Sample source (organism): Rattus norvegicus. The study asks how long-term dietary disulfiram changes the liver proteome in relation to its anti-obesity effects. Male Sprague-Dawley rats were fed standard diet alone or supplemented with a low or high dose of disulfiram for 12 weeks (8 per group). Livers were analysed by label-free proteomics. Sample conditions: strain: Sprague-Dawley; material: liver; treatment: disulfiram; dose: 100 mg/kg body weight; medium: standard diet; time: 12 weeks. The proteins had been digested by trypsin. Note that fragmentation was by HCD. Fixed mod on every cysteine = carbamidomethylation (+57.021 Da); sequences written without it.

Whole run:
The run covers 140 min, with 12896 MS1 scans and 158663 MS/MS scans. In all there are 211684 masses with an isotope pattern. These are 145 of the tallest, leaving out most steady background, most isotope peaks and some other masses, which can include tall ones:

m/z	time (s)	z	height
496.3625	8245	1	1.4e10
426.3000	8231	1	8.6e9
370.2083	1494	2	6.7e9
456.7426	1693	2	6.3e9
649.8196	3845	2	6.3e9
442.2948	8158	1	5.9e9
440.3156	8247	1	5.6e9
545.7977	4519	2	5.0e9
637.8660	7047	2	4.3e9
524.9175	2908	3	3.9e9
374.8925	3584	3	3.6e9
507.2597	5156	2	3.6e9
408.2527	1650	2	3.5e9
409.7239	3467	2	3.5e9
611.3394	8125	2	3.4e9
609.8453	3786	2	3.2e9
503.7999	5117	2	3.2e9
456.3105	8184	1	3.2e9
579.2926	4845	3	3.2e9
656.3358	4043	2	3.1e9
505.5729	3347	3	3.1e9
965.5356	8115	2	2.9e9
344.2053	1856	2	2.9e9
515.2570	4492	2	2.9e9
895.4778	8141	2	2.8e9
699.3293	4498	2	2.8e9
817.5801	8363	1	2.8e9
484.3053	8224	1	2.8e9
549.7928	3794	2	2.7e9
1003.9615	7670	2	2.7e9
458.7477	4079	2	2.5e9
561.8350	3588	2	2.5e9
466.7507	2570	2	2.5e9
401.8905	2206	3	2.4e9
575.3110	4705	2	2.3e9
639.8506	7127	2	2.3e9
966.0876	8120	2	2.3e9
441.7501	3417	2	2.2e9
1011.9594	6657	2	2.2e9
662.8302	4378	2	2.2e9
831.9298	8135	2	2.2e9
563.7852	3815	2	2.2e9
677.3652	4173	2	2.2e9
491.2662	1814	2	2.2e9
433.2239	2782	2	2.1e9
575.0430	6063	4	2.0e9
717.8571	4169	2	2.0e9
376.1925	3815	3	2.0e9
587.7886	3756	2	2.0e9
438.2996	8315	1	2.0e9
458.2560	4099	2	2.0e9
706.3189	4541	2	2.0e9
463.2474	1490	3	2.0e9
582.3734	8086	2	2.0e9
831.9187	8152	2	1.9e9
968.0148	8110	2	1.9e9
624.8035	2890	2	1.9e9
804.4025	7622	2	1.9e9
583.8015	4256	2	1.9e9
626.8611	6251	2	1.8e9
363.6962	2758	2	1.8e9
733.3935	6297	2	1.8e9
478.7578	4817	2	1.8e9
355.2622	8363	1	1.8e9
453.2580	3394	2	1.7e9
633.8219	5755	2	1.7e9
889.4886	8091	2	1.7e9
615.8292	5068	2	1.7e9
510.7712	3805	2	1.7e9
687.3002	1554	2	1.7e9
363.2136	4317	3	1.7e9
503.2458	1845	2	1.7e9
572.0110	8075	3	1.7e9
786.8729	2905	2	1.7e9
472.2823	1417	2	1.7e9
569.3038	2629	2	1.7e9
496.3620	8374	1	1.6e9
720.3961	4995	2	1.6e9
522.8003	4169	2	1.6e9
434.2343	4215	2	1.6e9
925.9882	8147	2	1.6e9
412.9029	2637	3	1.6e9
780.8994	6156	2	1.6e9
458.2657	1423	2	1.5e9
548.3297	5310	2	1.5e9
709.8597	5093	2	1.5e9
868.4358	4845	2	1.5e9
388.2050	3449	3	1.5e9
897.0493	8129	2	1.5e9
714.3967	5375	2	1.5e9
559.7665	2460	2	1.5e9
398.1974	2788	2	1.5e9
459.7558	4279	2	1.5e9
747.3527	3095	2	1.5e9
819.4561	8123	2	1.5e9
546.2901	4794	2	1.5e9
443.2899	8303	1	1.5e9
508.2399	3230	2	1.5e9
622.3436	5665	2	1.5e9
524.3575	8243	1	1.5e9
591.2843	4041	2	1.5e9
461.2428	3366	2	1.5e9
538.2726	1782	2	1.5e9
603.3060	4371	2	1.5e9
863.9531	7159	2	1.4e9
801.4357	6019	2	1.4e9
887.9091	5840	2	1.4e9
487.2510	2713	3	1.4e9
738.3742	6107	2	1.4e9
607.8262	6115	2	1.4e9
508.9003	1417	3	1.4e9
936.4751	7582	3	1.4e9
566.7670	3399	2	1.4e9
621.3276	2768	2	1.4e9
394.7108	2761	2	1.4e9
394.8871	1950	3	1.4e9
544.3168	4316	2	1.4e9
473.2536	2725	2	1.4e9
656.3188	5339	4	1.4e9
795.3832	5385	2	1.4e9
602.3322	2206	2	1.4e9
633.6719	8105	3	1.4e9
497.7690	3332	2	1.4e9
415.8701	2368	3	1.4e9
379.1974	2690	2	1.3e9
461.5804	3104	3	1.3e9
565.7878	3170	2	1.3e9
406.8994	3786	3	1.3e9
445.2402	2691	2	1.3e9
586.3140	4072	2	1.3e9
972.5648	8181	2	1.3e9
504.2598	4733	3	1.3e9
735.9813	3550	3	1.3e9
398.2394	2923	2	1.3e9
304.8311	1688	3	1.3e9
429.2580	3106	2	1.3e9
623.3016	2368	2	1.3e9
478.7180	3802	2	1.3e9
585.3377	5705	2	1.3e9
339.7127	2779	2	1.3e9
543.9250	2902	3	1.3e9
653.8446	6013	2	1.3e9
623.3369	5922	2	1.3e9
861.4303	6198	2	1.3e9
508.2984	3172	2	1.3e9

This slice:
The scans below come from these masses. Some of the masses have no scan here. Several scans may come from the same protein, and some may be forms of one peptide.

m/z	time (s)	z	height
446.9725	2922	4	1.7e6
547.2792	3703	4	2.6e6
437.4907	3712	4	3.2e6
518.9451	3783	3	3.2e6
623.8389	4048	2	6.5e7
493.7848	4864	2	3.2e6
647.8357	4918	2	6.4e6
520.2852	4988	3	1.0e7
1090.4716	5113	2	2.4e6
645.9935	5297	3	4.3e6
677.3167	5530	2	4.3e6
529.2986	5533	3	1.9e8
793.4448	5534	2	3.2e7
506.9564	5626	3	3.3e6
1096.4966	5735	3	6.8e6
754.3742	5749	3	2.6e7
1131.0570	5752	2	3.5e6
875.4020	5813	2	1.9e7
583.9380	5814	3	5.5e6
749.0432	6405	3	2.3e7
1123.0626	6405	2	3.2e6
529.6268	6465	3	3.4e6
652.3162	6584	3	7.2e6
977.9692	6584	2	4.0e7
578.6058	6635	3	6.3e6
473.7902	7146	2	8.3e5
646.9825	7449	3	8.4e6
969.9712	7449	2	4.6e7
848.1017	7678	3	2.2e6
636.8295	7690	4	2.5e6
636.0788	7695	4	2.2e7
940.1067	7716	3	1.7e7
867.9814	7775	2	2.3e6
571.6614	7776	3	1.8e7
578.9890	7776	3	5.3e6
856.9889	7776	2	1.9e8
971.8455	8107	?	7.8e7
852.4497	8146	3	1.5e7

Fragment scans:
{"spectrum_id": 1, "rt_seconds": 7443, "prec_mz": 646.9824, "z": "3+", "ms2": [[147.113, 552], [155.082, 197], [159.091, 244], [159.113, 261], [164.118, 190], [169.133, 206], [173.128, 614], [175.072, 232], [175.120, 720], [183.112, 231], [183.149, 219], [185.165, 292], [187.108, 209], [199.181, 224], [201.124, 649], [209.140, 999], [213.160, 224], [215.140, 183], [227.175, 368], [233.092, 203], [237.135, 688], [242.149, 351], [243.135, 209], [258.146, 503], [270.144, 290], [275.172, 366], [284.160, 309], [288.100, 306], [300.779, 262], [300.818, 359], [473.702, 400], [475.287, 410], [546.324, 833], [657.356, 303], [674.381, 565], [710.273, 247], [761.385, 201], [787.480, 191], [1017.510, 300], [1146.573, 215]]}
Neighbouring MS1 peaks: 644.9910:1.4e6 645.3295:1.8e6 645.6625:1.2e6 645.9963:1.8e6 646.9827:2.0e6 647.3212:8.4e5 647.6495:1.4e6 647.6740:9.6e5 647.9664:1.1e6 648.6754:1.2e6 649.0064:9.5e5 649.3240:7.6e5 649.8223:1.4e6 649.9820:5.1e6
Hits:
1) SSMSVTSLEDDLQASIQK | secure, 99%
Source protein: Sideroflexin-1 (Sfxn1, Q63965)
Peaks accounted for: {"y1": 147.113, "b2": 175.072, "y2-NH3": 258.146, "y2": 275.172, "b3-H2O": 288.100, "y4": 475.287, "y5": 546.324, "y6-NH3": 657.356, "y6": 674.381, "y7": 787.480, "y9": 1017.510, "y10": 1146.573}

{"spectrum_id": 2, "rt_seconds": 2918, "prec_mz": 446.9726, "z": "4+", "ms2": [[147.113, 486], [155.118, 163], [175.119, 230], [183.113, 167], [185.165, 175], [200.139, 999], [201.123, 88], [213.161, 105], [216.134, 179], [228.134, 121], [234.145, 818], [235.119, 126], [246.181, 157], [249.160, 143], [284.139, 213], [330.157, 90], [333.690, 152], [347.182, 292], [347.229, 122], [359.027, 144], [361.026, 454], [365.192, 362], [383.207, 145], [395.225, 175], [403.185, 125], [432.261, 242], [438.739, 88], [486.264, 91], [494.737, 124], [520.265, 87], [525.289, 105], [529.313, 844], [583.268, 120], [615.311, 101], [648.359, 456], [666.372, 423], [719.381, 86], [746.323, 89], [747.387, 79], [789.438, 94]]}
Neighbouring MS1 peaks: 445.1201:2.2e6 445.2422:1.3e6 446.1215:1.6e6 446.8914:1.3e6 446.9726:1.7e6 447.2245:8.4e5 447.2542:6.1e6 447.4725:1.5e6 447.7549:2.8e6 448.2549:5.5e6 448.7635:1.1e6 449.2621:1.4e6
Hits:
1) LPEDQLTPGDGHHVNR | probable, 90%
Source protein: Heat shock 70 kDa protein 13 (Hspa13, O35162)
Peaks accounted for: {"y1": 175.119, "y9 3+": 330.157, "y9 2+": 494.737, "y4": 525.289, "b5": 583.268, "y6": 719.381}
Likely interfering peptide: NIHPWVK (2+, m/z 447.25): y1 147.113, b2 228.134, y2 246.181, b3 365.192, y3 432.261, y4 529.313, y5 666.372

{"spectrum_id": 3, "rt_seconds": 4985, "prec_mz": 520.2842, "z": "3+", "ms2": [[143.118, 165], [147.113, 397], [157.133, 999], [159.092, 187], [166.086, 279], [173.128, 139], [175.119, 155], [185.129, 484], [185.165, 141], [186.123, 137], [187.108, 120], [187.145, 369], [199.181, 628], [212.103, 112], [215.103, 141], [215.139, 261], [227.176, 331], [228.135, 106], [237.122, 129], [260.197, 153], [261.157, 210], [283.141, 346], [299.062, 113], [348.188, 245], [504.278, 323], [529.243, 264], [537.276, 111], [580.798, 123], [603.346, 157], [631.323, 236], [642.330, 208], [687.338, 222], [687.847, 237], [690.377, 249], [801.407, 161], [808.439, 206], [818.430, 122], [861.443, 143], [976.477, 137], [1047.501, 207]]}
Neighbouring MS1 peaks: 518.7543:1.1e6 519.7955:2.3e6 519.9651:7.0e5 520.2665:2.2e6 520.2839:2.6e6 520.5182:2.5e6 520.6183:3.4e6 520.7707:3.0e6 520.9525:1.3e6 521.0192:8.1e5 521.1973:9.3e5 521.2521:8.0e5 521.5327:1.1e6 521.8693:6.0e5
Hits:
1) ALLTLADGGRDESLK | secure, 98%
Source protein: Annexin A3 (Anxa3, P14669)
Peaks accounted for: {"y1": 147.113, "a2": 157.133, "b2": 185.129, "y2": 260.197, "y11 2+": 580.798, "y12 2+": 631.323, "y8": 861.443, "y9": 976.477, "y10": 1047.501}
Likely interfering peptide: VM[+15.9949]PNAIVQSVGVSGGK (3+, m/z 520.28): y3 261.157, y4 348.188, y6 504.278, b5 529.243, y7 603.346, b6 642.330, y8 690.377

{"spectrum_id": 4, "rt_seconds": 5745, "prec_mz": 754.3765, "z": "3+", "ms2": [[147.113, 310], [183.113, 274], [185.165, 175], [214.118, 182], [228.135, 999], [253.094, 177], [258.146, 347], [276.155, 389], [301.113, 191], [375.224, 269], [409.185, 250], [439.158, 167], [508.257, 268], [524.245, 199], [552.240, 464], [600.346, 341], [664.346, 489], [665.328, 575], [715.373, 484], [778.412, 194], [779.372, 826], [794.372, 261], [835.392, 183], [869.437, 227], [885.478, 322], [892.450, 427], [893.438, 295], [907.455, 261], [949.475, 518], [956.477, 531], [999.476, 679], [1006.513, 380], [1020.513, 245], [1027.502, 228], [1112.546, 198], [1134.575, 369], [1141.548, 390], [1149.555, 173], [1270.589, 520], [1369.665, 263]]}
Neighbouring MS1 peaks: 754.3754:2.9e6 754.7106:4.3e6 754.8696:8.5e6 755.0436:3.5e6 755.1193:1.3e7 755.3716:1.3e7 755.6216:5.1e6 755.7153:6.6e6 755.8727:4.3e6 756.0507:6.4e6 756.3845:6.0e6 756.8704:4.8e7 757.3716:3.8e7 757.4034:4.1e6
Hits:
1) GVGAVKENDEIEAGIDGVVSM[+15.9949]R | probable, 90%
Source protein: Oxaloacetate tautomerase FAHD1, mitochondrial (Fahd1, Q6AYQ8)
Peaks accounted for: {"b3": 214.118, "y3": 409.185, "y4": 508.257, "y6-CH4SO": 600.346, "y6": 664.346, "y7-CH4SO": 715.373, "y7": 779.372, "y9-CH4SO": 885.478, "y8": 892.450, "y9": 949.475, "b10": 999.476, "y10": 1020.513, "b11": 1112.546, "y11": 1149.555, "b14": 1369.665}
Likely interfering peptide: AGVLADDHLIEVNGENVENASHEEVVEK (4+, m/z 754.87): y1 147.113, b3 228.135, y2 276.155, y3 375.224, y7 869.437, y9 1027.502, b11 1134.575, y10 1141.548, y11 1270.589

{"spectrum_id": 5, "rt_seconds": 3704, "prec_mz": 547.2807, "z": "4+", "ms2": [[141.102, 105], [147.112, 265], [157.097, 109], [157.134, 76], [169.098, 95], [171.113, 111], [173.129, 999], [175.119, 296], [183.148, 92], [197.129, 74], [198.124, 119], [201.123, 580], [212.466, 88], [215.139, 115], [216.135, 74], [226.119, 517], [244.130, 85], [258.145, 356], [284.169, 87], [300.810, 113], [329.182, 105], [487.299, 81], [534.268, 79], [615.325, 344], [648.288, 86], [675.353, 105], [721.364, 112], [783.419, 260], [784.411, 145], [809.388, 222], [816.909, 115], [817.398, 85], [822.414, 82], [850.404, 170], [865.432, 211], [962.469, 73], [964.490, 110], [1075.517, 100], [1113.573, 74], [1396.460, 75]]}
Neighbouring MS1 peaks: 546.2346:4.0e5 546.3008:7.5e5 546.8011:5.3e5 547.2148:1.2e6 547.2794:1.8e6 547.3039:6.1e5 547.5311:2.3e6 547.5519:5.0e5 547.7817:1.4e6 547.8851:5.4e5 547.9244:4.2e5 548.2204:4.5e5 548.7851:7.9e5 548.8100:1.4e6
Hits:
1) SLGAPQPASHQSLEPAPAYHK | probable, 90%
Source protein: Serpin A11 (Serpina11, Q7TPA5)
Peaks accounted for: {"int. AP-CO": 141.102, "y1": 147.112, "int. AP": 169.098, "int. LG": 171.113, "a2": 173.129, "int. PQ-CO": 198.124, "b2": 201.123, "int. PQ": 226.119, "b3": 258.145, "y2": 284.169, "b4": 329.182, "y5": 615.325, "y7": 783.419, "y15 2+": 816.909}

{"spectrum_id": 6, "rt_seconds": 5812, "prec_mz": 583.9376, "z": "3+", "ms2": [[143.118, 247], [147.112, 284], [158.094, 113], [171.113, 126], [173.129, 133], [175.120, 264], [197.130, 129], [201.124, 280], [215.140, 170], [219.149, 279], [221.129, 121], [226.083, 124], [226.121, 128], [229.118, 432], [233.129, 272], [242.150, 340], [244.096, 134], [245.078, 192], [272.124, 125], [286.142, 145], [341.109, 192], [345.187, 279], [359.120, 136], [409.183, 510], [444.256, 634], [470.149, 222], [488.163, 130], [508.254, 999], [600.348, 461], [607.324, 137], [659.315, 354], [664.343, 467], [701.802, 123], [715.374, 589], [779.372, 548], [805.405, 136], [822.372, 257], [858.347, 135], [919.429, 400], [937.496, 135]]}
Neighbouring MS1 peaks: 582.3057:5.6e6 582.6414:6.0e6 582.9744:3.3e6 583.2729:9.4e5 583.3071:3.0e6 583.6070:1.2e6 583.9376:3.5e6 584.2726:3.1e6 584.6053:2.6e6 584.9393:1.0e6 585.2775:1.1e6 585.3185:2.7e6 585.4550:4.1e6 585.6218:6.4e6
Compared with scan 4, the neutral mass is about 511.32 Da lighter. Recurring here: scan 4's y3, y4, y6 and y7. Moved by the same mass: scan 4's b10 to 488.163 (b4 here), b14 to 858.347 (b8 here).
Hits:
1) ENDEIEAGIDGVVSM[+15.9949]R | secure, 99%
Source protein: Oxaloacetate tautomerase FAHD1, mitochondrial (Fahd1, Q6AYQ8)
Peaks accounted for: {"y1-NH3": 158.094, "y1": 175.120, "b2-H2O": 226.083, "int. AGI": 242.150, "b2": 244.096, "int. DGV": 272.124, "int. GID": 286.142, "b3-H2O": 341.109, "y3-CH4SO": 345.187, "b3": 359.120, "y3": 409.183, "y4-CH4SO": 444.256, "b4-H2O": 470.149, "b4": 488.163, "y4": 508.254, "y6-CH4SO": 600.348, "y5": 607.324, "y6": 664.343, "y7-CH4SO": 715.374, "y7": 779.372, "b8": 858.347}

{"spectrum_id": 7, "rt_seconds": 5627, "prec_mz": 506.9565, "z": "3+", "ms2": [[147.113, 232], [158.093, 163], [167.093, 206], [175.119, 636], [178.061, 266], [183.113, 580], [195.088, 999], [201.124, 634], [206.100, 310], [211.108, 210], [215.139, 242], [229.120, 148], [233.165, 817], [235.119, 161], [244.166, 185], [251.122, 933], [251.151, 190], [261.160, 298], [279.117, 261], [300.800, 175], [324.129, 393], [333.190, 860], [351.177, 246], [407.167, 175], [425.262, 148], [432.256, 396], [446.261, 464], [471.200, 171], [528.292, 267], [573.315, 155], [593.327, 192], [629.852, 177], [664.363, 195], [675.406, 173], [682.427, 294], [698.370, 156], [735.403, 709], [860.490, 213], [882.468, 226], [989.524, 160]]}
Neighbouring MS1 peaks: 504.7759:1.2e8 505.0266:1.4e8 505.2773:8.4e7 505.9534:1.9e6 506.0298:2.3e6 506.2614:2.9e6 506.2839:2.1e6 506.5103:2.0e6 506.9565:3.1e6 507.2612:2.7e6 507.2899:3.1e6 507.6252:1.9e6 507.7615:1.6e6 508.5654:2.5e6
Hits:
1) FLLGVEGQHLLHR | secure, 99%
Source protein: Poly [ADP-ribose] polymerase (Parp10, A0A8I6AH37)
Peaks accounted for: {"y1-NH3": 158.093, "y1": 175.119, "a2": 233.165, "b2": 261.160, "y3": 425.262, "y10 2+": 573.315, "y11 2+": 629.852, "b12-NH3 2+": 664.363, "y5": 675.406, "y7": 860.490, "y8": 989.524}
Likely interfering peptide: MFAAFPTTK (2+, m/z 507.26): y1 147.113, b2 279.117, y4 446.261, y5 593.327, y7 735.403, y8 882.468

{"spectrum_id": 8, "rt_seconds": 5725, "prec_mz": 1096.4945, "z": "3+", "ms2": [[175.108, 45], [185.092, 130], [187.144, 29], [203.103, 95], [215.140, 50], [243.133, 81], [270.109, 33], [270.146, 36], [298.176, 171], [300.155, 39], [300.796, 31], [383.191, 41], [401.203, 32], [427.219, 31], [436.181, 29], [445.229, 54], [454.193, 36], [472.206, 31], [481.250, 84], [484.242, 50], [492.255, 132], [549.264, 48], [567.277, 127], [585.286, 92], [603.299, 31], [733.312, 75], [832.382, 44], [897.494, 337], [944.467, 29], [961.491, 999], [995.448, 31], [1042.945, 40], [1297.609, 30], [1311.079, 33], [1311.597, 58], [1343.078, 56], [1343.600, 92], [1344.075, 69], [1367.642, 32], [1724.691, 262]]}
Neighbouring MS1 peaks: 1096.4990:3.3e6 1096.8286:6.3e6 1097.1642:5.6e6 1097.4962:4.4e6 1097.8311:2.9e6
Hits:
1) TTLEGTPATYQGDVYYCAGYDPPM[+15.9949]KPYGR | uncertain, 60%
Source protein: Heme-binding protein 1 (Hebp1, A0A9K3Y6Z3), if the peptide is right
Peaks accounted for: {"a2": 175.108, "b2-H2O": 185.092, "int. TL-CO": 187.144, "b2": 203.103, "int. TL": 215.140, "int. LE": 243.133, "int. TPA": 270.146, "b3-H2O": 298.176, "int. LEG": 300.155, "int. TLEG": 401.203, "b4-H2O": 427.219, "b4": 445.229, "y8 2+": 481.250, "b5-H2O": 484.242, "y4": 492.255, "b6-H2O": 585.286, "b6": 603.299, "y8-CH4SO": 897.494, "y8-NH3": 944.467, "y8": 961.491, "y23 2+": 1343.078, "y12": 1367.642}

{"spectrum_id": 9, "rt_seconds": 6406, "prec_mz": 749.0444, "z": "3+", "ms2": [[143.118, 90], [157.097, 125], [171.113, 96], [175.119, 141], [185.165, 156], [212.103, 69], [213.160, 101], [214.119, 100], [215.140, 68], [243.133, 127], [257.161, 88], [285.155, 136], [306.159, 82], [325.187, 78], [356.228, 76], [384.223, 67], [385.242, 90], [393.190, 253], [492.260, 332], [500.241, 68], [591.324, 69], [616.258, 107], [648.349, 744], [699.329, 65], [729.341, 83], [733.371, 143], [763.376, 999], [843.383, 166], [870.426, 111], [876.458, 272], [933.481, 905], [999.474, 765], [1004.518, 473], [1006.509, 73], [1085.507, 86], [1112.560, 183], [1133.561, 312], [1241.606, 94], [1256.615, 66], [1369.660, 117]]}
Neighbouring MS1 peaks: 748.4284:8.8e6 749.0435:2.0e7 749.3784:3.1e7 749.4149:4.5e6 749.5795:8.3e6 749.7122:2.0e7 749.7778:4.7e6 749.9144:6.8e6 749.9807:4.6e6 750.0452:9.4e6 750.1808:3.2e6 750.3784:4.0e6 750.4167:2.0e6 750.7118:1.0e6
Against scan 4, the neutral mass is about 16.00 Da lighter. Shared peaks include scan 4's b3, b10, b11 and b14. Moved by the same mass: scan 4's y3 to 393.190, y4 to 492.260, y6 to 648.349, y7 to 763.376, y8 to 876.458.
Hits:
1) GVGAVKENDEIEAGIDGVVSMR | secure, 99%
Source protein: Oxaloacetate tautomerase FAHD1, mitochondrial (Fahd1, Q6AYQ8)
Peaks accounted for: {"int. AV-CO": 143.118, "b2": 157.097, "int. AV": 171.113, "y1": 175.119, "b3": 214.119, "int. EI-CO": 215.140, "int. EI": 243.133, "a4": 257.161, "b4": 285.155, "y2": 306.159, "a5": 356.228, "b5": 384.223, "y3": 393.190, "y4": 492.260, "b10 2+": 500.241, "y5": 591.324, "y6": 648.349, "y7": 763.376, "b9": 870.426, "y8": 876.458, "y9": 933.481, "b10": 999.474, "y10": 1004.518, "b11": 1112.560, "y11": 1133.561, "b12": 1241.606, "b14": 1369.660}

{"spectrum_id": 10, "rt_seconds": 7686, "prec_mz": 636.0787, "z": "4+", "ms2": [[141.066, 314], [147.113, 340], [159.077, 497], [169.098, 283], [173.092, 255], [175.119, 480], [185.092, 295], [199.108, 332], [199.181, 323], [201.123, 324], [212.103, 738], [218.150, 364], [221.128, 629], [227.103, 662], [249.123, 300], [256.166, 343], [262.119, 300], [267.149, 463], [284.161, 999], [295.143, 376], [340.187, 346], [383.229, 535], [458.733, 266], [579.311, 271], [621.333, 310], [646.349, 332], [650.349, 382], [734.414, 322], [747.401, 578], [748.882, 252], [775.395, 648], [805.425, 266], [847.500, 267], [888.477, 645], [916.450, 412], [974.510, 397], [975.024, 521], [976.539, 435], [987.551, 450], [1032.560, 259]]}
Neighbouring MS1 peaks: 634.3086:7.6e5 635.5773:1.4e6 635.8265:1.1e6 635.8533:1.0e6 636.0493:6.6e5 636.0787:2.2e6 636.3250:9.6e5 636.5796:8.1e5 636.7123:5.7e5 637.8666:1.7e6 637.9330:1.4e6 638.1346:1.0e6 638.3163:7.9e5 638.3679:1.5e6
Hits:
1) GDLSGHFEHVM[+15.9949]VALITAPAVFDAK | probable, 90%
Source protein: Annexin A3 (Anxa3, P14669)
Peaks accounted for: {"y1": 147.113, "y2-NH3": 201.123, "y2": 218.150, "y5": 579.311, "y6": 650.349, "y7": 747.401, "y10": 1032.560}

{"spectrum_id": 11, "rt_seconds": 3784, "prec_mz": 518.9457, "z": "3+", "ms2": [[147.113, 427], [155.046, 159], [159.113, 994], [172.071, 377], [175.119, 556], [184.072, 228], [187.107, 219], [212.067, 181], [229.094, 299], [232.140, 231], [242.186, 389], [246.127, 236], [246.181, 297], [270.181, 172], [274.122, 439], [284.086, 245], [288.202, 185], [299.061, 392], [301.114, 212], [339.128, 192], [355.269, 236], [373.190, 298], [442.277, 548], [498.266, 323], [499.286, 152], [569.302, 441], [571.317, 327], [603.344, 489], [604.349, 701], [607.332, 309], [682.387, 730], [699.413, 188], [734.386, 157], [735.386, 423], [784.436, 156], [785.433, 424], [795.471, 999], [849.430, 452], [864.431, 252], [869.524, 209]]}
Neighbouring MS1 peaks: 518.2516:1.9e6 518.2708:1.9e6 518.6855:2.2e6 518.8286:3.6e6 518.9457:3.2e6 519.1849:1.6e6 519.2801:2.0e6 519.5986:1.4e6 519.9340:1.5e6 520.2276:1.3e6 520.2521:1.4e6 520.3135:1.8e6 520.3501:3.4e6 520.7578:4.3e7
Hits:
1) NNLSEQGLKEPLGR | secure, 99%
Source protein: Poly [ADP-ribose] polymerase (Parp10, A0A8I6AH37)
Peaks accounted for: {"y1": 175.119, "b2-NH3": 212.067, "b2": 229.094, "y2": 232.140, "y4": 442.277, "y9 2+": 499.286, "y5": 571.317, "y11 2+": 607.332, "y6-NH3": 682.387, "y6": 699.413, "y7-NH3": 795.471, "y8": 869.524}

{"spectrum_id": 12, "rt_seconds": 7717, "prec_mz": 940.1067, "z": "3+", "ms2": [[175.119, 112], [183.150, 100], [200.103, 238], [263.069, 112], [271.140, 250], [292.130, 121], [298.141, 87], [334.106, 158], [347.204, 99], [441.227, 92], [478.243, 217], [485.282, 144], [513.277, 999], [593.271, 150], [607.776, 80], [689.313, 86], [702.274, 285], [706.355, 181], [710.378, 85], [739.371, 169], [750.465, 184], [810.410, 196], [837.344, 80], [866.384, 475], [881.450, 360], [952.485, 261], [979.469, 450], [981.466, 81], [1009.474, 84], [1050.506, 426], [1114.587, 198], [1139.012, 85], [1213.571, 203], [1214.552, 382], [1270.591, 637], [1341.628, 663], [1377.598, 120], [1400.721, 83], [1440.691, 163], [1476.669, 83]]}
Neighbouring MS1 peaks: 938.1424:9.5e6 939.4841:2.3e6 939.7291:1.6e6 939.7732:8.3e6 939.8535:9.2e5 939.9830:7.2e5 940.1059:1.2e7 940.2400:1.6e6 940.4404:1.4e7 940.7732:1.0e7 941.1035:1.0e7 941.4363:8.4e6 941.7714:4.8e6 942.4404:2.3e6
Hits:
1) RGEAVPEAAAM[+15.9949]DYVAGYALCLDMTAR via the M+1 peak | secure, 99%
Source protein: Oxaloacetate tautomerase FAHD1, mitochondrial (Fahd1, Q6AYQ8)
Peaks accounted for: {"y1": 175.119, "int. M[+15.9949]D": 263.069, "int. AGY": 292.130, "int. PEA": 298.141, "int. AM[+15.9949]D": 334.106, "y3": 347.204, "b9 2+": 441.227, "y4": 478.243, "a5": 485.282, "b5": 513.277, "y5": 593.271, "b12 2+": 607.776, "b13 2+": 689.313, "y6": 706.355, "b7": 739.371, "b8": 810.410, "y7": 866.384, "b9": 881.450, "b10": 952.485, "y8": 979.469, "y9": 1050.506, "y10": 1213.571, "b12": 1214.552, "y11": 1270.591, "y12": 1341.628, "b13": 1377.598, "y13": 1440.691, "b14": 1476.669}

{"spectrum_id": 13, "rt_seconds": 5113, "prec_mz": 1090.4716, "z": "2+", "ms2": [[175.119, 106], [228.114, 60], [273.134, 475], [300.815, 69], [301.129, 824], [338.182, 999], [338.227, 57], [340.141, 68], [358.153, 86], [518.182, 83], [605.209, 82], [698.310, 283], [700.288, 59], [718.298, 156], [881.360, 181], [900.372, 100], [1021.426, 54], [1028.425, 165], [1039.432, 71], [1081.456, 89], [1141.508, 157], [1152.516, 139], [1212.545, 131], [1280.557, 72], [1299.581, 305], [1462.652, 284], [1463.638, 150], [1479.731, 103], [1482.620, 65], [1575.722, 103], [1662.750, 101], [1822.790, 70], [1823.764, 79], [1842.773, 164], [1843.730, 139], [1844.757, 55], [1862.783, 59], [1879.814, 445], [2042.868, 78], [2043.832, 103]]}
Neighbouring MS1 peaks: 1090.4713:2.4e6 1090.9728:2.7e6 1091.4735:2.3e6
Hits:
1) HYGCSLYSAIQSDTSGDYR | secure, 99%
Source protein: Annexin A3 (Anxa3, P14669)
Peaks accounted for: {"y1": 175.119, "a2": 273.134, "b2": 301.129, "y2": 338.182, "b3-H2O": 340.141, "b3": 358.153, "b4": 518.182, "b5": 605.209, "y6": 698.310, "b6-H2O": 700.288, "b6": 718.298, "b7": 881.360, "y8": 900.372, "b9-H2O": 1021.426, "y9": 1028.425, "b9": 1039.432, "parent-H2O 2+": 1081.456, "y10": 1141.508, "b10": 1152.516, "y11": 1212.545, "b11": 1280.557, "y12": 1299.581, "y13": 1462.652, "b13": 1482.620, "y14": 1575.722, "y15": 1662.750, "y16": 1822.790, "b17": 1842.773, "y17-NH3": 1862.783, "y17": 1879.814, "y18": 2042.868}

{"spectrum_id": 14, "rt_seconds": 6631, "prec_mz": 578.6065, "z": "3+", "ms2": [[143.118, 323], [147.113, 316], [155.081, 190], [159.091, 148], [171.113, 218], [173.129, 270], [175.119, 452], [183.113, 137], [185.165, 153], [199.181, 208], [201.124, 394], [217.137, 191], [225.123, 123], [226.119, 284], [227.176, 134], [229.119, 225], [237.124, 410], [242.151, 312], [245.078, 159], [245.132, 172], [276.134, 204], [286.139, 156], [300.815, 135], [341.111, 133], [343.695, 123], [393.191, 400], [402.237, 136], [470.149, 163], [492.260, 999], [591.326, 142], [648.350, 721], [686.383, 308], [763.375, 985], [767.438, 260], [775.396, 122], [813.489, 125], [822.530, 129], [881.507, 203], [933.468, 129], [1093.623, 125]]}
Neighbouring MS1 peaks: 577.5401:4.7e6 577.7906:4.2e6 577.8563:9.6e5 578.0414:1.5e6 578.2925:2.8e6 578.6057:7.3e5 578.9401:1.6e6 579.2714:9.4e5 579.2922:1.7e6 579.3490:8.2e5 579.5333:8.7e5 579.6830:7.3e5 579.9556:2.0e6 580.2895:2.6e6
Compared with scan 6, the neutral mass is about 15.99 Da lighter. Recurring here: that scan's y1. Moved by the same mass: scan 6's y3 to 393.191, y4 to 492.260, y5 to 591.326, y6 to 648.350, y7 to 763.375.
Hits:
1) ENDEIEAGIDGVVSMR | probable, 90%
Source protein: Oxaloacetate tautomerase FAHD1, mitochondrial (Fahd1, Q6AYQ8)
Peaks accounted for: {"y1": 175.119, "int. AGI": 242.151, "int. GID": 286.139, "b3-H2O": 341.111, "y3": 393.191, "b4-H2O": 470.149, "y4": 492.260, "y5": 591.326, "y6": 648.350, "y7": 763.375}

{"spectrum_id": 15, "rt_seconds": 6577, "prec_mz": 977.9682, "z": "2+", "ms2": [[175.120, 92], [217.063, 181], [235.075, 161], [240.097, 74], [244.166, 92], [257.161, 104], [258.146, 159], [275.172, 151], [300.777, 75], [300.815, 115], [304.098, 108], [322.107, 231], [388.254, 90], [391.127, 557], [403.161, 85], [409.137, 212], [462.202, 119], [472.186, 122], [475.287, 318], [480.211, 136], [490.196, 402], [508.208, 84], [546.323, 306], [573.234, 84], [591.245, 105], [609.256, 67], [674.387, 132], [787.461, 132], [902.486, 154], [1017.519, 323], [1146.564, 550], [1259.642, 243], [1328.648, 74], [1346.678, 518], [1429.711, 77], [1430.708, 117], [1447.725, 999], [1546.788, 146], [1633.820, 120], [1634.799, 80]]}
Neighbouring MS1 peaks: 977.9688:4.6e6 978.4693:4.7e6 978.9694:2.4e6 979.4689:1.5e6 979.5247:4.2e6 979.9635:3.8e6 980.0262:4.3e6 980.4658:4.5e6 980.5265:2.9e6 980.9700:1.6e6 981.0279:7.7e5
Relative to scan 1, this peptide measures about 16.00 Da heavier. Recurring here: scan 1's y2, y4, y5, y6, y9 and y10.
Hits:
1) SSM[+15.9949]SVTSLEDDLQASIQK | secure, 99%
Source protein: Sideroflexin-1 (Sfxn1, Q63965)
Peaks accounted for: {"int. SM[+15.9949]-H2O": 217.063, "int. SM[+15.9949]": 235.075, "y2-H2O": 257.161, "y2-NH3": 258.146, "y2": 275.172, "b3-H2O": 304.098, "b3": 322.107, "y3": 388.254, "b4-H2O": 391.127, "b4": 409.137, "y4": 475.287, "a5": 480.211, "b5-H2O": 490.196, "b5": 508.208, "y5": 546.323, "b6-H2O": 591.245, "b6": 609.256, "y6": 674.387, "y7": 787.461, "y8": 902.486, "y9": 1017.519, "y10": 1146.564, "y11": 1259.642, "y12-H2O": 1328.648, "y12": 1346.678, "y13-H2O": 1429.711, "y13-NH3": 1430.708, "y13": 1447.725, "y14": 1546.788, "y15": 1633.820}

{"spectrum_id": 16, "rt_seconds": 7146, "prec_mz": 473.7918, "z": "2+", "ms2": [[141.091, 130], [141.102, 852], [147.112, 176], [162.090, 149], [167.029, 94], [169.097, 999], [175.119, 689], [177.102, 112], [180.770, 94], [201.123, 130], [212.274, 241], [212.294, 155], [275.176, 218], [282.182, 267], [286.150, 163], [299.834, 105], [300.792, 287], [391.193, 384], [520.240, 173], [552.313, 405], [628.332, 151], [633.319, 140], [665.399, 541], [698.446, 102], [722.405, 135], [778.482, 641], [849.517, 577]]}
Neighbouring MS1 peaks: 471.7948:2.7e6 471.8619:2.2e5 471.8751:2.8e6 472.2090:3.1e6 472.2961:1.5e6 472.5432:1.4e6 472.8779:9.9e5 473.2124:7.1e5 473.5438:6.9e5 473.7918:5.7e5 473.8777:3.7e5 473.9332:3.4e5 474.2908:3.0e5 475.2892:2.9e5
Hits: not identified

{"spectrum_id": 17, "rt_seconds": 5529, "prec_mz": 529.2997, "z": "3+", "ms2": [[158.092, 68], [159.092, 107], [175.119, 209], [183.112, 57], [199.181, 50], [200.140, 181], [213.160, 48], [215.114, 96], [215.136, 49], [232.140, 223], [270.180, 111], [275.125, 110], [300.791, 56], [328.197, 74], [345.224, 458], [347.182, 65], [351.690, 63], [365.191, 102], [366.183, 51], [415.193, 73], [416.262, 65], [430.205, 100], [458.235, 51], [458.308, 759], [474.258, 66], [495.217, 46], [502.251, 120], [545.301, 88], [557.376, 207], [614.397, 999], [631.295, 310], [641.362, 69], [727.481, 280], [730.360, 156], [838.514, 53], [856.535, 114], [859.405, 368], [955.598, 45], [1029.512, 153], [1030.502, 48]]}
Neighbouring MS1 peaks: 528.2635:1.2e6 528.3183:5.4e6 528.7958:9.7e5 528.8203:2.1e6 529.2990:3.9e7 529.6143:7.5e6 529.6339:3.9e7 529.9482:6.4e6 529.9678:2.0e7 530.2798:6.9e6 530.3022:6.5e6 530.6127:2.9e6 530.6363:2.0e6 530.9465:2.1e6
Hits:
1) NLHHEVELGVLLGR | secure, 99%
Source protein: Oxaloacetate tautomerase FAHD1, mitochondrial (Fahd1, Q6AYQ8)
Peaks accounted for: {"y1-NH3": 158.092, "y1": 175.119, "a2": 200.140, "int. VL": 213.160, "y2-NH3": 215.114, "y2": 232.140, "int. LGV": 270.180, "int. HH": 275.125, "y3-NH3": 328.197, "y3": 345.224, "b3-H2O": 347.182, "b3": 365.191, "b7 2+": 430.205, "y4": 458.308, "a4": 474.258, "int. HEVE": 495.217, "b4": 502.251, "y5": 557.376, "y6": 614.397, "b5": 631.295, "y7": 727.481, "b6": 730.360, "y8-H2O": 838.514, "b7": 859.405, "y9": 955.598, "b9": 1029.512}

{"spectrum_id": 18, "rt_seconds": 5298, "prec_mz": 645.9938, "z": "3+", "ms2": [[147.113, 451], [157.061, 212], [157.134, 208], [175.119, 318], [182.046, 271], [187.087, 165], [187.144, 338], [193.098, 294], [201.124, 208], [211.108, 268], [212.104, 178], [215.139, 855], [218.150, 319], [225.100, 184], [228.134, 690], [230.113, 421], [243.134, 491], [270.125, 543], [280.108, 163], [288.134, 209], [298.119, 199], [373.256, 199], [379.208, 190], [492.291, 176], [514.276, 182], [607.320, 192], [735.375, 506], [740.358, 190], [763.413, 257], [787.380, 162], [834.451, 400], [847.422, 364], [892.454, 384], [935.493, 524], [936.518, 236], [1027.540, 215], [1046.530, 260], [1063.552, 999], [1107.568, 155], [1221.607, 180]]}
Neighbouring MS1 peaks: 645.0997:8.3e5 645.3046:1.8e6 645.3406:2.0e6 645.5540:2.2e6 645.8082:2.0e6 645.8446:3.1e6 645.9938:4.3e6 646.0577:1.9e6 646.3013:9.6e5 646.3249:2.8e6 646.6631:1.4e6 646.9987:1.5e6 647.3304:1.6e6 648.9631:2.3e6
Hits:
1) LETLEENSKEFQDVVR | secure, 99%
Source protein: Poly [ADP-ribose] polymerase (Parp10, A0A8I6AH37)
Peaks accounted for: {"y1": 175.119, "a2": 215.139, "b2": 243.134, "y3": 373.256, "y12 2+": 740.358, "y6": 763.413, "y14 2+": 847.422, "y7": 892.454, "y9": 1107.568}
Likely interfering peptide: VQQTVQDLFGR (2+, m/z 645.84): b2 228.134, y3 379.208, y4 492.291, y5 607.320, y6 735.375, y7 834.451, y8 935.493, y9 1063.552

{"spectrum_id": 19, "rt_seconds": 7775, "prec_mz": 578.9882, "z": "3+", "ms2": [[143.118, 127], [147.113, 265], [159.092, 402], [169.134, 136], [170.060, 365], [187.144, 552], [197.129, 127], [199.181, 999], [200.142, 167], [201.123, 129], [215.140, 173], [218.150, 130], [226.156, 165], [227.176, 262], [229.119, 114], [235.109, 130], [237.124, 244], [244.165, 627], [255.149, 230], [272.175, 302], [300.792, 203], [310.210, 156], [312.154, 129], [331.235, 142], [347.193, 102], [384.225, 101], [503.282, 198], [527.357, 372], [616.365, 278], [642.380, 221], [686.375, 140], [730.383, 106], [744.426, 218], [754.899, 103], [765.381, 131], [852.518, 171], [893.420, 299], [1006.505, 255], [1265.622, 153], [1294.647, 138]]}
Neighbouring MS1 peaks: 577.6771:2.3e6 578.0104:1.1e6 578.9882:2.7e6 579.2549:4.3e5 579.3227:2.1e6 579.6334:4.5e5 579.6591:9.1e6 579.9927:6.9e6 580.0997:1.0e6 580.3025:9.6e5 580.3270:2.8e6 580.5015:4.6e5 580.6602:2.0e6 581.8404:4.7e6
Hits:
1) IITLEEGDLILTGTPK and a sodium ion in place of a proton (+21.982 Da), position not fixed by the fragments | probable, 90%
Source protein: Oxaloacetate tautomerase FAHD1, mitochondrial (Fahd1, Q6AYQ8)
Peaks accounted for: {"y1": 147.113, "a2": 199.181, "y2-H2O": 226.156, "b2": 227.176, "y2": 244.165, "b3-H2O": 310.210, "y4-H2O": 384.225, "y5": 503.282, "y6": 616.365, "y14 2+": 754.899, "b8": 893.420, "b9": 1006.505, "y12": 1294.647}

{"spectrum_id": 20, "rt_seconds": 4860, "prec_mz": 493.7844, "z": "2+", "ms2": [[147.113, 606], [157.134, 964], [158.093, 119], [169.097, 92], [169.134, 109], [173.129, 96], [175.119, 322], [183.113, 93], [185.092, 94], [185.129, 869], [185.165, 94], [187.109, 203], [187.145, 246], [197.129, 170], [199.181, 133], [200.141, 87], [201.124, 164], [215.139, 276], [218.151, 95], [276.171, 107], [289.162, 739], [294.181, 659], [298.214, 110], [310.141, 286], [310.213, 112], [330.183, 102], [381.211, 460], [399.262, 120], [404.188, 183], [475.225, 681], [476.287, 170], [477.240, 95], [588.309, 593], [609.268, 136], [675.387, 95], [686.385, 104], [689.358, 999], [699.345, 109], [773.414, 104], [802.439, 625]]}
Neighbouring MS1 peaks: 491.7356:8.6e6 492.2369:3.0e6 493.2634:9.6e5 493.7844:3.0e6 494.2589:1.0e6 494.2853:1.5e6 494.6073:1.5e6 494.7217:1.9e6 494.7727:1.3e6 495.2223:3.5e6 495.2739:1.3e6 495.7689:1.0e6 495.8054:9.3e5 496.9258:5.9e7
Relative to scan 3, this peptide measures about 572.28 Da lighter. Recurring here: that scan's b2. Shifted by that mass: scan 3's y8 to 289.162 (y3 here), y10 to 475.225 (y5 here).
Hits:
1) ALLTLADGGR | secure, 99%
Source protein: Annexin A3 (Anxa3, P14669)
Peaks accounted for: {"a2": 157.134, "y1-NH3": 158.093, "y1": 175.119, "b2": 185.129, "int. LT-CO": 187.145, "int. LT-H2O": 197.129, "int. LT": 215.139, "y3": 289.162, "b3": 298.214, "b4": 399.262, "y4": 404.188, "y5": 475.225, "y6": 588.309, "y7": 689.358, "y8": 802.439}

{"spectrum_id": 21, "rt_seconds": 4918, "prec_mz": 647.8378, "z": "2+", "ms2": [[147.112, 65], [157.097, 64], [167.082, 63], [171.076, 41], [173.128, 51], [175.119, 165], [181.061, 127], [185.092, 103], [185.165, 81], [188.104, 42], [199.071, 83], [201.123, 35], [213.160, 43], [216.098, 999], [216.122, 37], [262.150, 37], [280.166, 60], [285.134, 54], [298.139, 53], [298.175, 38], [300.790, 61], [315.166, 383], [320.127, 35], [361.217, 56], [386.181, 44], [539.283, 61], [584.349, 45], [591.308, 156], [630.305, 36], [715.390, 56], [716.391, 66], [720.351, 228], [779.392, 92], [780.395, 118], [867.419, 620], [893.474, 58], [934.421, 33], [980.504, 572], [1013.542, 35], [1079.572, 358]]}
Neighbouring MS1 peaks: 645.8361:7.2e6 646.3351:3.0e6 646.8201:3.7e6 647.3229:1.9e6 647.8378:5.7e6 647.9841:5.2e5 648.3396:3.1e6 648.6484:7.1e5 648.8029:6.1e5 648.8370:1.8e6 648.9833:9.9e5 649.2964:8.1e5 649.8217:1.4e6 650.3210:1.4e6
Hits:
1) SQVLFETEVSR | secure, 99%
Source protein: Heat shock 70 kDa protein 13 (Hspa13, O35162)
Peaks accounted for: {"y1": 175.119, "int. VL-CO": 185.165, "a2": 188.104, "b2-NH3": 199.071, "int. VL": 213.160, "b2": 216.098, "y2": 262.150, "b3-NH3": 298.139, "b3": 315.166, "y3": 361.217, "y5": 591.308, "y6": 720.351, "y7": 867.419, "y8": 980.504, "y9": 1079.572}

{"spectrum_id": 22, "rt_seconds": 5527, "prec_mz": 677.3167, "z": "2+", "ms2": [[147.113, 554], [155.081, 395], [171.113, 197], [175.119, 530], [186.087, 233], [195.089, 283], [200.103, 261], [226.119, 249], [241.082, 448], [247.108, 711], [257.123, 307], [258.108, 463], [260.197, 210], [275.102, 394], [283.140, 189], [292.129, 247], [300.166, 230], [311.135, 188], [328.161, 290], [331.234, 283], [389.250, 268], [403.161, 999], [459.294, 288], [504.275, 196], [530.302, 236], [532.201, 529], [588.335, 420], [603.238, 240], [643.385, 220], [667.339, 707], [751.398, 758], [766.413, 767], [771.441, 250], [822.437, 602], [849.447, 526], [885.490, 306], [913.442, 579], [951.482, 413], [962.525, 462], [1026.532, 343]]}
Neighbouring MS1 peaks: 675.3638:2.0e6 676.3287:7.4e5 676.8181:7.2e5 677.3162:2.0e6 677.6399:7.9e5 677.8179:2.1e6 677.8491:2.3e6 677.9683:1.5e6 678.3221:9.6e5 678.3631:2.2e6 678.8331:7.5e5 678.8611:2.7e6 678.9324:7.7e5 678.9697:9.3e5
Hits:
1) [-17.0265]-QYQEAYEQALK | probable, 90%
Source protein: Annexin A3 (Anxa3, P14669)
Peaks accounted for: {"y1": 147.113, "a2": 247.108, "int. QE": 258.108, "y2": 260.197, "b2": 275.102, "int. YQ": 292.129, "y3": 331.234, "b3": 403.161, "y4": 459.294, "b4": 532.201, "y5": 588.335, "b5": 603.238, "y6": 751.398, "y7": 822.437, "y8": 951.482}
Likely interfering peptide: GAAGALM[+15.9949]VYDITR (2+, m/z 677.35): y1 175.119, b3 200.103, b4 257.123, b5 328.161, y3 389.250, y4 504.275, y5 667.339, y6 766.413, y7 913.442, y8 1026.532

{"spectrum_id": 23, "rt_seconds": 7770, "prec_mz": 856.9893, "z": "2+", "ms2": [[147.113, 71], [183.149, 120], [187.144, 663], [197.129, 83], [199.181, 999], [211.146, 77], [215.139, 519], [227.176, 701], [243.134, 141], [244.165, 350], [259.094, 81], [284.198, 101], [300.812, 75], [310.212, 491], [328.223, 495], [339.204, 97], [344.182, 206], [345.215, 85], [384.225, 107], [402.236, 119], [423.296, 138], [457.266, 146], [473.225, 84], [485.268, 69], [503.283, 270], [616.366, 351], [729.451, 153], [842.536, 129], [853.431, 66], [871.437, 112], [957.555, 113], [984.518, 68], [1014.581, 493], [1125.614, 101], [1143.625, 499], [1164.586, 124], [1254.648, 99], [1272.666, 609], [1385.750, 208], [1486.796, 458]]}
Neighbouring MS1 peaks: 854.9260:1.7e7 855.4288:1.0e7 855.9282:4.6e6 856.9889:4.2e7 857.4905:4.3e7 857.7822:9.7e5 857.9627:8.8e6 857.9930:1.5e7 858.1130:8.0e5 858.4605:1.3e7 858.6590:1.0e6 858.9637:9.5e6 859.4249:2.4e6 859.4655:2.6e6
Against scan 19, the neutral mass is about 21.98 Da lighter. Shared peaks include scan 19's b2, y1, y2, y5 and y6. Shifted by that mass: scan 19's b8 to 871.437, b9 to 984.518, y12 to 1272.666.
Hits:
1) IITLEEGDLILTGTPK | secure, 99%
Source protein: Oxaloacetate tautomerase FAHD1, mitochondrial (Fahd1, Q6AYQ8)
Peaks accounted for: {"y1": 147.113, "int. IT-CO": 187.144, "int. IT-H2O": 197.129, "a2": 199.181, "int. IT": 215.139, "b2": 227.176, "int. LE": 243.134, "y2": 244.165, "int. EE": 259.094, "b3-H2O": 310.212, "b3": 328.223, "int. TLE": 344.182, "y3": 345.215, "y4-H2O": 384.225, "y4": 402.236, "b4-H2O": 423.296, "int. ITLE": 457.266, "int. TLEE": 473.225, "y5-H2O": 485.268, "y5": 503.283, "y6": 616.366, "y7": 729.451, "y8": 842.536, "b8-H2O": 853.431, "b8": 871.437, "y9": 957.555, "b9": 984.518, "y10": 1014.581, "y11-H2O": 1125.614, "y11": 1143.625, "y12-H2O": 1254.648, "y12": 1272.666, "y13": 1385.750, "y14": 1486.796}

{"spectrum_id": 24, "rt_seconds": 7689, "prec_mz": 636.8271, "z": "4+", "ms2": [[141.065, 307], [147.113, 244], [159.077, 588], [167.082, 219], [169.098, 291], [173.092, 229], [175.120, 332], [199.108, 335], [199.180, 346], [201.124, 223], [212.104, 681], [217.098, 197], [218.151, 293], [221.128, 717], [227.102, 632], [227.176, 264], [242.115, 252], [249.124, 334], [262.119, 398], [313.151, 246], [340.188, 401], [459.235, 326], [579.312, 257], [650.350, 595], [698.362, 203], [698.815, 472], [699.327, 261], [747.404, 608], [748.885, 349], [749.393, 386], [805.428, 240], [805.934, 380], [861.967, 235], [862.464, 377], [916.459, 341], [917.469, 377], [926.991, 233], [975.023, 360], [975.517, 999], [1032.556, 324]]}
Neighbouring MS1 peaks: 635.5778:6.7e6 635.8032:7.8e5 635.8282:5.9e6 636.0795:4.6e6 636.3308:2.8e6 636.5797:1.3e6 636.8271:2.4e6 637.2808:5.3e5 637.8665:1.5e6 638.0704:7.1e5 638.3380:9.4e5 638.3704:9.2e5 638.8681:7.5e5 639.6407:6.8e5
Hits:
1) GDLSGHFEHVM[+15.9949]VALITAPAVFDAK via the M+3 peak | probable, 85%
Source protein: Annexin A3 (Anxa3, P14669)
Peaks accounted for: {"y1": 147.113, "y2-NH3": 201.124, "y2": 218.151, "y5": 579.312, "y6": 650.350, "b13 2+": 698.815, "y7": 747.404}

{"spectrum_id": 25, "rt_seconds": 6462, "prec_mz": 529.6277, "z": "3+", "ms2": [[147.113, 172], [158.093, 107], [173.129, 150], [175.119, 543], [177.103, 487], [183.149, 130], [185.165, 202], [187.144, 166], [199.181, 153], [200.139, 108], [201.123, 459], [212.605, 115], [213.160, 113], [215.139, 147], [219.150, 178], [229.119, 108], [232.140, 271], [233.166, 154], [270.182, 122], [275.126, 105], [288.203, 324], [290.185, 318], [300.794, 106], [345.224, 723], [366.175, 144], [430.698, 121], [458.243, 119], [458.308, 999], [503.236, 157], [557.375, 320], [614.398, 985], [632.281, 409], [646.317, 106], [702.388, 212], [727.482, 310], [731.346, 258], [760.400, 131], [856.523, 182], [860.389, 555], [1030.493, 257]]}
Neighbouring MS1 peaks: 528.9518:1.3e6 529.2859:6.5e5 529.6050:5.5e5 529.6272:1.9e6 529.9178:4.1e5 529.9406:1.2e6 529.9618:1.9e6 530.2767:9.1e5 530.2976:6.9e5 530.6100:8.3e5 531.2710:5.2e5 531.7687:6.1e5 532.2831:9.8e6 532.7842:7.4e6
Compared with scan 17, this peptide measures about 0.98 Da heavier. Recurring here: scan 17's y1, y2, y3, y4, y5, y6 and y7. Shifted by that mass: that scan's b3 to 366.175, b4 to 503.236, b5 to 632.281, b6 to 731.346, b7 to 860.389.
Hits:
1) N[+0.9840]LHHEVELGVLLGR | secure, 98%
Source protein: Oxaloacetate tautomerase FAHD1, mitochondrial (Fahd1, Q6AYQ8)
Peaks accounted for: {"y1-NH3": 158.093, "y1": 175.119, "int. VL-CO": 185.165, "a2": 201.123, "int. VL": 213.160, "b2": 229.119, "y2": 232.140, "int. LGV": 270.182, "int. HH": 275.126, "y3": 345.224, "b3": 366.175, "b7 2+": 430.698, "y4": 458.308, "b4": 503.236, "y5": 557.375, "y6": 614.398, "b5": 632.281, "y7": 727.482, "b6": 731.346, "y8": 856.523, "b7": 860.389, "b9": 1030.493}

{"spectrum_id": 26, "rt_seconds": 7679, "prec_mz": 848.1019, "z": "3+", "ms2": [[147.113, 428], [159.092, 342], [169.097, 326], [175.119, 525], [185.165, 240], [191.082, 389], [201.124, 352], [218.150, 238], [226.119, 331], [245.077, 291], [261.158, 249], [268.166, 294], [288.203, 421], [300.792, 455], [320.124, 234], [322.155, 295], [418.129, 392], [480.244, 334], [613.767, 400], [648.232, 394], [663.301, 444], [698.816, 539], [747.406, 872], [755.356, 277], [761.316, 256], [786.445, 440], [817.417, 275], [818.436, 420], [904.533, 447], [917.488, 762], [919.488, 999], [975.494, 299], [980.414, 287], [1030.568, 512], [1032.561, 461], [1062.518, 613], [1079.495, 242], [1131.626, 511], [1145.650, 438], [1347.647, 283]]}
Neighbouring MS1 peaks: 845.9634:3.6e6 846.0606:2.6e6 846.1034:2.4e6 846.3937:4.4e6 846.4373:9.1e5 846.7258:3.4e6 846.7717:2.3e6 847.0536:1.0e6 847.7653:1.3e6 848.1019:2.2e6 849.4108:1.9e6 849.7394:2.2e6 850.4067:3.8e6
Hits:
1) GDLSGHFEHVM[+15.9949]VALITAPAVFDAK via the M+1 peak | secure, 99%
Source protein: Annexin A3 (Anxa3, P14669)
Peaks accounted for: {"y1": 147.113, "int. AP": 169.097, "y2-NH3": 201.124, "y2": 218.150, "int. PAV": 268.166, "y4": 480.244, "b11 2+": 613.767, "b12 2+": 663.301, "b13 2+": 698.816, "y7": 747.406, "b14 2+": 755.356, "y8": 818.436, "y9": 919.488, "b9": 980.414, "y10": 1032.561, "b10": 1079.495, "y11": 1145.650}

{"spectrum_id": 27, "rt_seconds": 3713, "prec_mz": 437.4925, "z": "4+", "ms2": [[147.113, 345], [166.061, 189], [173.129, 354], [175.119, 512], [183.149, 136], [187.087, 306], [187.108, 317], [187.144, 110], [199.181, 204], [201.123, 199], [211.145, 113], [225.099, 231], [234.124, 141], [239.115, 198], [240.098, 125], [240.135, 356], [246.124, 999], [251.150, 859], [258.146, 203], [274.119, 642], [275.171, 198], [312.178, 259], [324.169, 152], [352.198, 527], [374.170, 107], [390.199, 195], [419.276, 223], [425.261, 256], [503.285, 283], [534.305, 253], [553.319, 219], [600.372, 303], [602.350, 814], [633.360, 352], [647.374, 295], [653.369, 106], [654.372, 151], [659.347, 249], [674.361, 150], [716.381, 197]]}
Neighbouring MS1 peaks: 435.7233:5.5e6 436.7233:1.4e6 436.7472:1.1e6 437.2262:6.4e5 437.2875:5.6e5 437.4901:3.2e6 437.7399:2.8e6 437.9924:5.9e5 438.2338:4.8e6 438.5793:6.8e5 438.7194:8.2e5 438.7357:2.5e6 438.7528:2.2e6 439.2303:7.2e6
Hits:
1) VSHPLLQQQYQLHR | secure, 99%
Source protein: Poly [ADP-ribose] polymerase (Parp10, A0A8I6AH37)
Peaks accounted for: {"y1": 175.119, "b2": 187.108, "y2": 312.178, "b3": 324.169, "y3": 425.261, "b5": 534.305, "y4": 553.319, "y5": 716.381}

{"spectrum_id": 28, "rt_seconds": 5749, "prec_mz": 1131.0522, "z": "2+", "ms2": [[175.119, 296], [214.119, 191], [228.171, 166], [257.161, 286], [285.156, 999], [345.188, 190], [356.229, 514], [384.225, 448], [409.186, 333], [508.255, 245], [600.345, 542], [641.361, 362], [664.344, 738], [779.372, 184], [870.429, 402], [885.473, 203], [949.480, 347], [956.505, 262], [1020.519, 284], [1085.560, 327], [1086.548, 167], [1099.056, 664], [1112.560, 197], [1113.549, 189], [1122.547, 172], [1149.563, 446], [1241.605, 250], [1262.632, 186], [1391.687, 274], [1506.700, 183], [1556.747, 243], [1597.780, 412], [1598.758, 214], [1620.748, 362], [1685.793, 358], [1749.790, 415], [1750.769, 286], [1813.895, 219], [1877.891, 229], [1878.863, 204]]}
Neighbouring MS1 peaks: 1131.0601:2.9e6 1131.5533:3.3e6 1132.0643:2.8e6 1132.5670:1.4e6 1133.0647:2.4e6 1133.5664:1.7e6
The same neutral mass as scan 4, in a different charge state and at about the same time. The peaks in common include that scan's b11, y3, y4, y6, y7, y9, y10 and y11.
Hits:
1) GVGAVKENDEIEAGIDGVVSM[+15.9949]R | probable, 90%
Source protein: Oxaloacetate tautomerase FAHD1, mitochondrial (Fahd1, Q6AYQ8)
Peaks accounted for: {"y1": 175.119, "b3": 214.119, "int. VK": 228.171, "a4": 257.161, "b4": 285.156, "y3-CH4SO": 345.188, "a5": 356.229, "b5": 384.225, "y3": 409.186, "y4": 508.255, "y6-CH4SO": 600.345, "b7": 641.361, "y6": 664.344, "y7": 779.372, "b9": 870.429, "y9": 949.480, "y10": 1020.519, "y11-CH4SO": 1085.560, "parent-CH4SO 2+": 1099.056, "b11": 1112.560, "parent-NH3 2+": 1122.547, "y11": 1149.563, "b12": 1241.605, "y12": 1262.632, "y13": 1391.687, "y14": 1506.700, "y15-CH4SO": 1556.747, "b16": 1597.780, "y15": 1620.748, "y16-CH4SO": 1685.793, "y16": 1749.790, "y17-CH4SO": 1813.895, "y17": 1877.891}

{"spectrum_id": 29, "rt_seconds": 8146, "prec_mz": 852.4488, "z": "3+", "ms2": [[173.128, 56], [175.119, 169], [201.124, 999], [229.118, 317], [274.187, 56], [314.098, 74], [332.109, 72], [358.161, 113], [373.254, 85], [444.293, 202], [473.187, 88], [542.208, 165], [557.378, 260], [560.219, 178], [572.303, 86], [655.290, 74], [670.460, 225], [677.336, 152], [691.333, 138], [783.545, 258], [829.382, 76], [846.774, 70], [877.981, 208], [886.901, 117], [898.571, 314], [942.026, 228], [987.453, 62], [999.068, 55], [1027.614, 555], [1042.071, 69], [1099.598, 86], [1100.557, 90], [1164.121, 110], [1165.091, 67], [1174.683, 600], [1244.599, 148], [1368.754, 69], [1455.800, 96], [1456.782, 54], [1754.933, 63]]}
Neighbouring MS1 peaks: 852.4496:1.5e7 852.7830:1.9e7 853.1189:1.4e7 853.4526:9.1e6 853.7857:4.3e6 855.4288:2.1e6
Hits:
1) DIEDSIKGELSGHFEDLLLAVVR | secure, 99%
Source protein: Annexin A3 (Anxa3, P14669)
Peaks accounted for: {"y1": 175.119, "a2": 201.124, "b2": 229.118, "y2": 274.187, "int. EDS-H2O": 314.098, "int. EDS": 332.109, "b3": 358.161, "y3": 373.254, "y4": 444.293, "b4": 473.187, "b5-H2O": 542.208, "y5": 557.378, "b5": 560.219, "b6-H2O": 655.290, "y6": 670.460, "b13 2+": 691.333, "y7": 783.545, "b15 2+": 829.382, "parent-NH3 3+": 846.774, "y16 2+": 877.981, "b16 2+": 886.901, "y8": 898.571, "y17 2+": 942.026, "b9": 987.453, "y9": 1027.614, "y19 2+": 1042.071, "y20 2+": 1099.598, "b10": 1100.557, "y21 2+": 1164.121, "y10": 1174.683, "b12": 1244.599, "y12": 1368.754, "y13": 1455.800, "y16": 1754.933}

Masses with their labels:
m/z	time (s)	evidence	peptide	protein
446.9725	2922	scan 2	LPEDQLTPGDGHHVNR	Hspa13
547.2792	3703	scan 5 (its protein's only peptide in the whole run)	SLGAPQPASHQSLEPAPAYHK	Serpina11 (rests on one peptide)
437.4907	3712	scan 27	VSHPLLQQQYQLHR	Parp10
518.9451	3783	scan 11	NNLSEQGLKEPLGR	Parp10
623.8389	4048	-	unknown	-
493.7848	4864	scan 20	ALLTLADGGR	Anxa3
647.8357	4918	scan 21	SQVLFETEVSR	Hspa13
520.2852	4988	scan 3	ALLTLADGGRDESLK	Anxa3
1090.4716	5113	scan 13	HYGCSLYSAIQSDTSGDYR	Anxa3
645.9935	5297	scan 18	LETLEENSKEFQDVVR	Parp10
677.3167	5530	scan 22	[-17.0265]-QYQEAYEQALK	Anxa3
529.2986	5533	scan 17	NLHHEVELGVLLGR	Fahd1
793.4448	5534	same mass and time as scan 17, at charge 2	NLHHEVELGVLLGR	Fahd1
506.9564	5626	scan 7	FLLGVEGQHLLHR	Parp10
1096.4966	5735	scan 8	TTLEGTPATYQGDVYYCAGYDPPM[+15.9949]KPYGR (uncertain)	Hebp1, if the peptide is right
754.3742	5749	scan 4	GVGAVKENDEIEAGIDGVVSM[+15.9949]R	Fahd1
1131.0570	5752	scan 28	GVGAVKENDEIEAGIDGVVSM[+15.9949]R	Fahd1
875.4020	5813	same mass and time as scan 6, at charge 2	ENDEIEAGIDGVVSM[+15.9949]R	Fahd1
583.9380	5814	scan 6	ENDEIEAGIDGVVSM[+15.9949]R	Fahd1
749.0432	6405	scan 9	GVGAVKENDEIEAGIDGVVSMR	Fahd1
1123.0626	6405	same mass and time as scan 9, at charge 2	GVGAVKENDEIEAGIDGVVSMR	Fahd1
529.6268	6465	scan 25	N[+0.9840]LHHEVELGVLLGR	Fahd1
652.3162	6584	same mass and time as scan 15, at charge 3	SSM[+15.9949]SVTSLEDDLQASIQK	Sfxn1
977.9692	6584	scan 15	SSM[+15.9949]SVTSLEDDLQASIQK	Sfxn1
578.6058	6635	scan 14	ENDEIEAGIDGVVSMR	Fahd1
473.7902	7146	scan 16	unknown	-
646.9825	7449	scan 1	SSMSVTSLEDDLQASIQK	Sfxn1
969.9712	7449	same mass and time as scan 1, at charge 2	SSMSVTSLEDDLQASIQK	Sfxn1
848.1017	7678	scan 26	GDLSGHFEHVM[+15.9949]VALITAPAVFDAK via the M+1 peak	Anxa3
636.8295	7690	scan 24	GDLSGHFEHVM[+15.9949]VALITAPAVFDAK via the M+3 peak	Anxa3
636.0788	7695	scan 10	GDLSGHFEHVM[+15.9949]VALITAPAVFDAK	Anxa3
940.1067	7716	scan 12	RGEAVPEAAAM[+15.9949]DYVAGYALCLDMTAR via the M+1 peak	Fahd1
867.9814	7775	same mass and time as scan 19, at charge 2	IITLEEGDLILTGTPK and a sodium ion in place of a proton (+21.982 Da), position not fixed by the fragments	Fahd1
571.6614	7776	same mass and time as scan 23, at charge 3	IITLEEGDLILTGTPK	Fahd1
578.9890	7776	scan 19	IITLEEGDLILTGTPK and a sodium ion in place of a proton (+21.982 Da), position not fixed by the fragments	Fahd1
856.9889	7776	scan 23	IITLEEGDLILTGTPK	Fahd1
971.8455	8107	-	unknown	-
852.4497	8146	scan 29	DIEDSIKGELSGHFEDLLLAVVR	Anxa3

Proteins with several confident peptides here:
- Scans 2 and 21: 2 peptides of Heat shock 70 kDa protein 13 (Hspa13, O35162). These scans cover residues 328-343 and 357-367 of its 471 residues.
- Scans 3, 10, 13, 20, 22, 24, 26 and 29: 6 peptides of Annexin A3 (Anxa3, P14669). These scans cover residues 60-70, 75-98, 156-170, 224-246 and 295-313 of its 324 residues.
- Scans 4, 6, 9, 12, 14, 17, 19, 23, 25 and 28: 5 peptides of Oxaloacetate tautomerase FAHD1, mitochondrial (Fahd1, Q6AYQ8). These scans cover residues 64-103 and 176-213 of its 221 residues.
- Scans 7, 11, 18 and 27: 4 peptides of Poly [ADP-ribose] polymerase (Parp10, A0A8I6AH37). These scans cover residues 505-517, 772-801 and 822-835 of its 977 residues.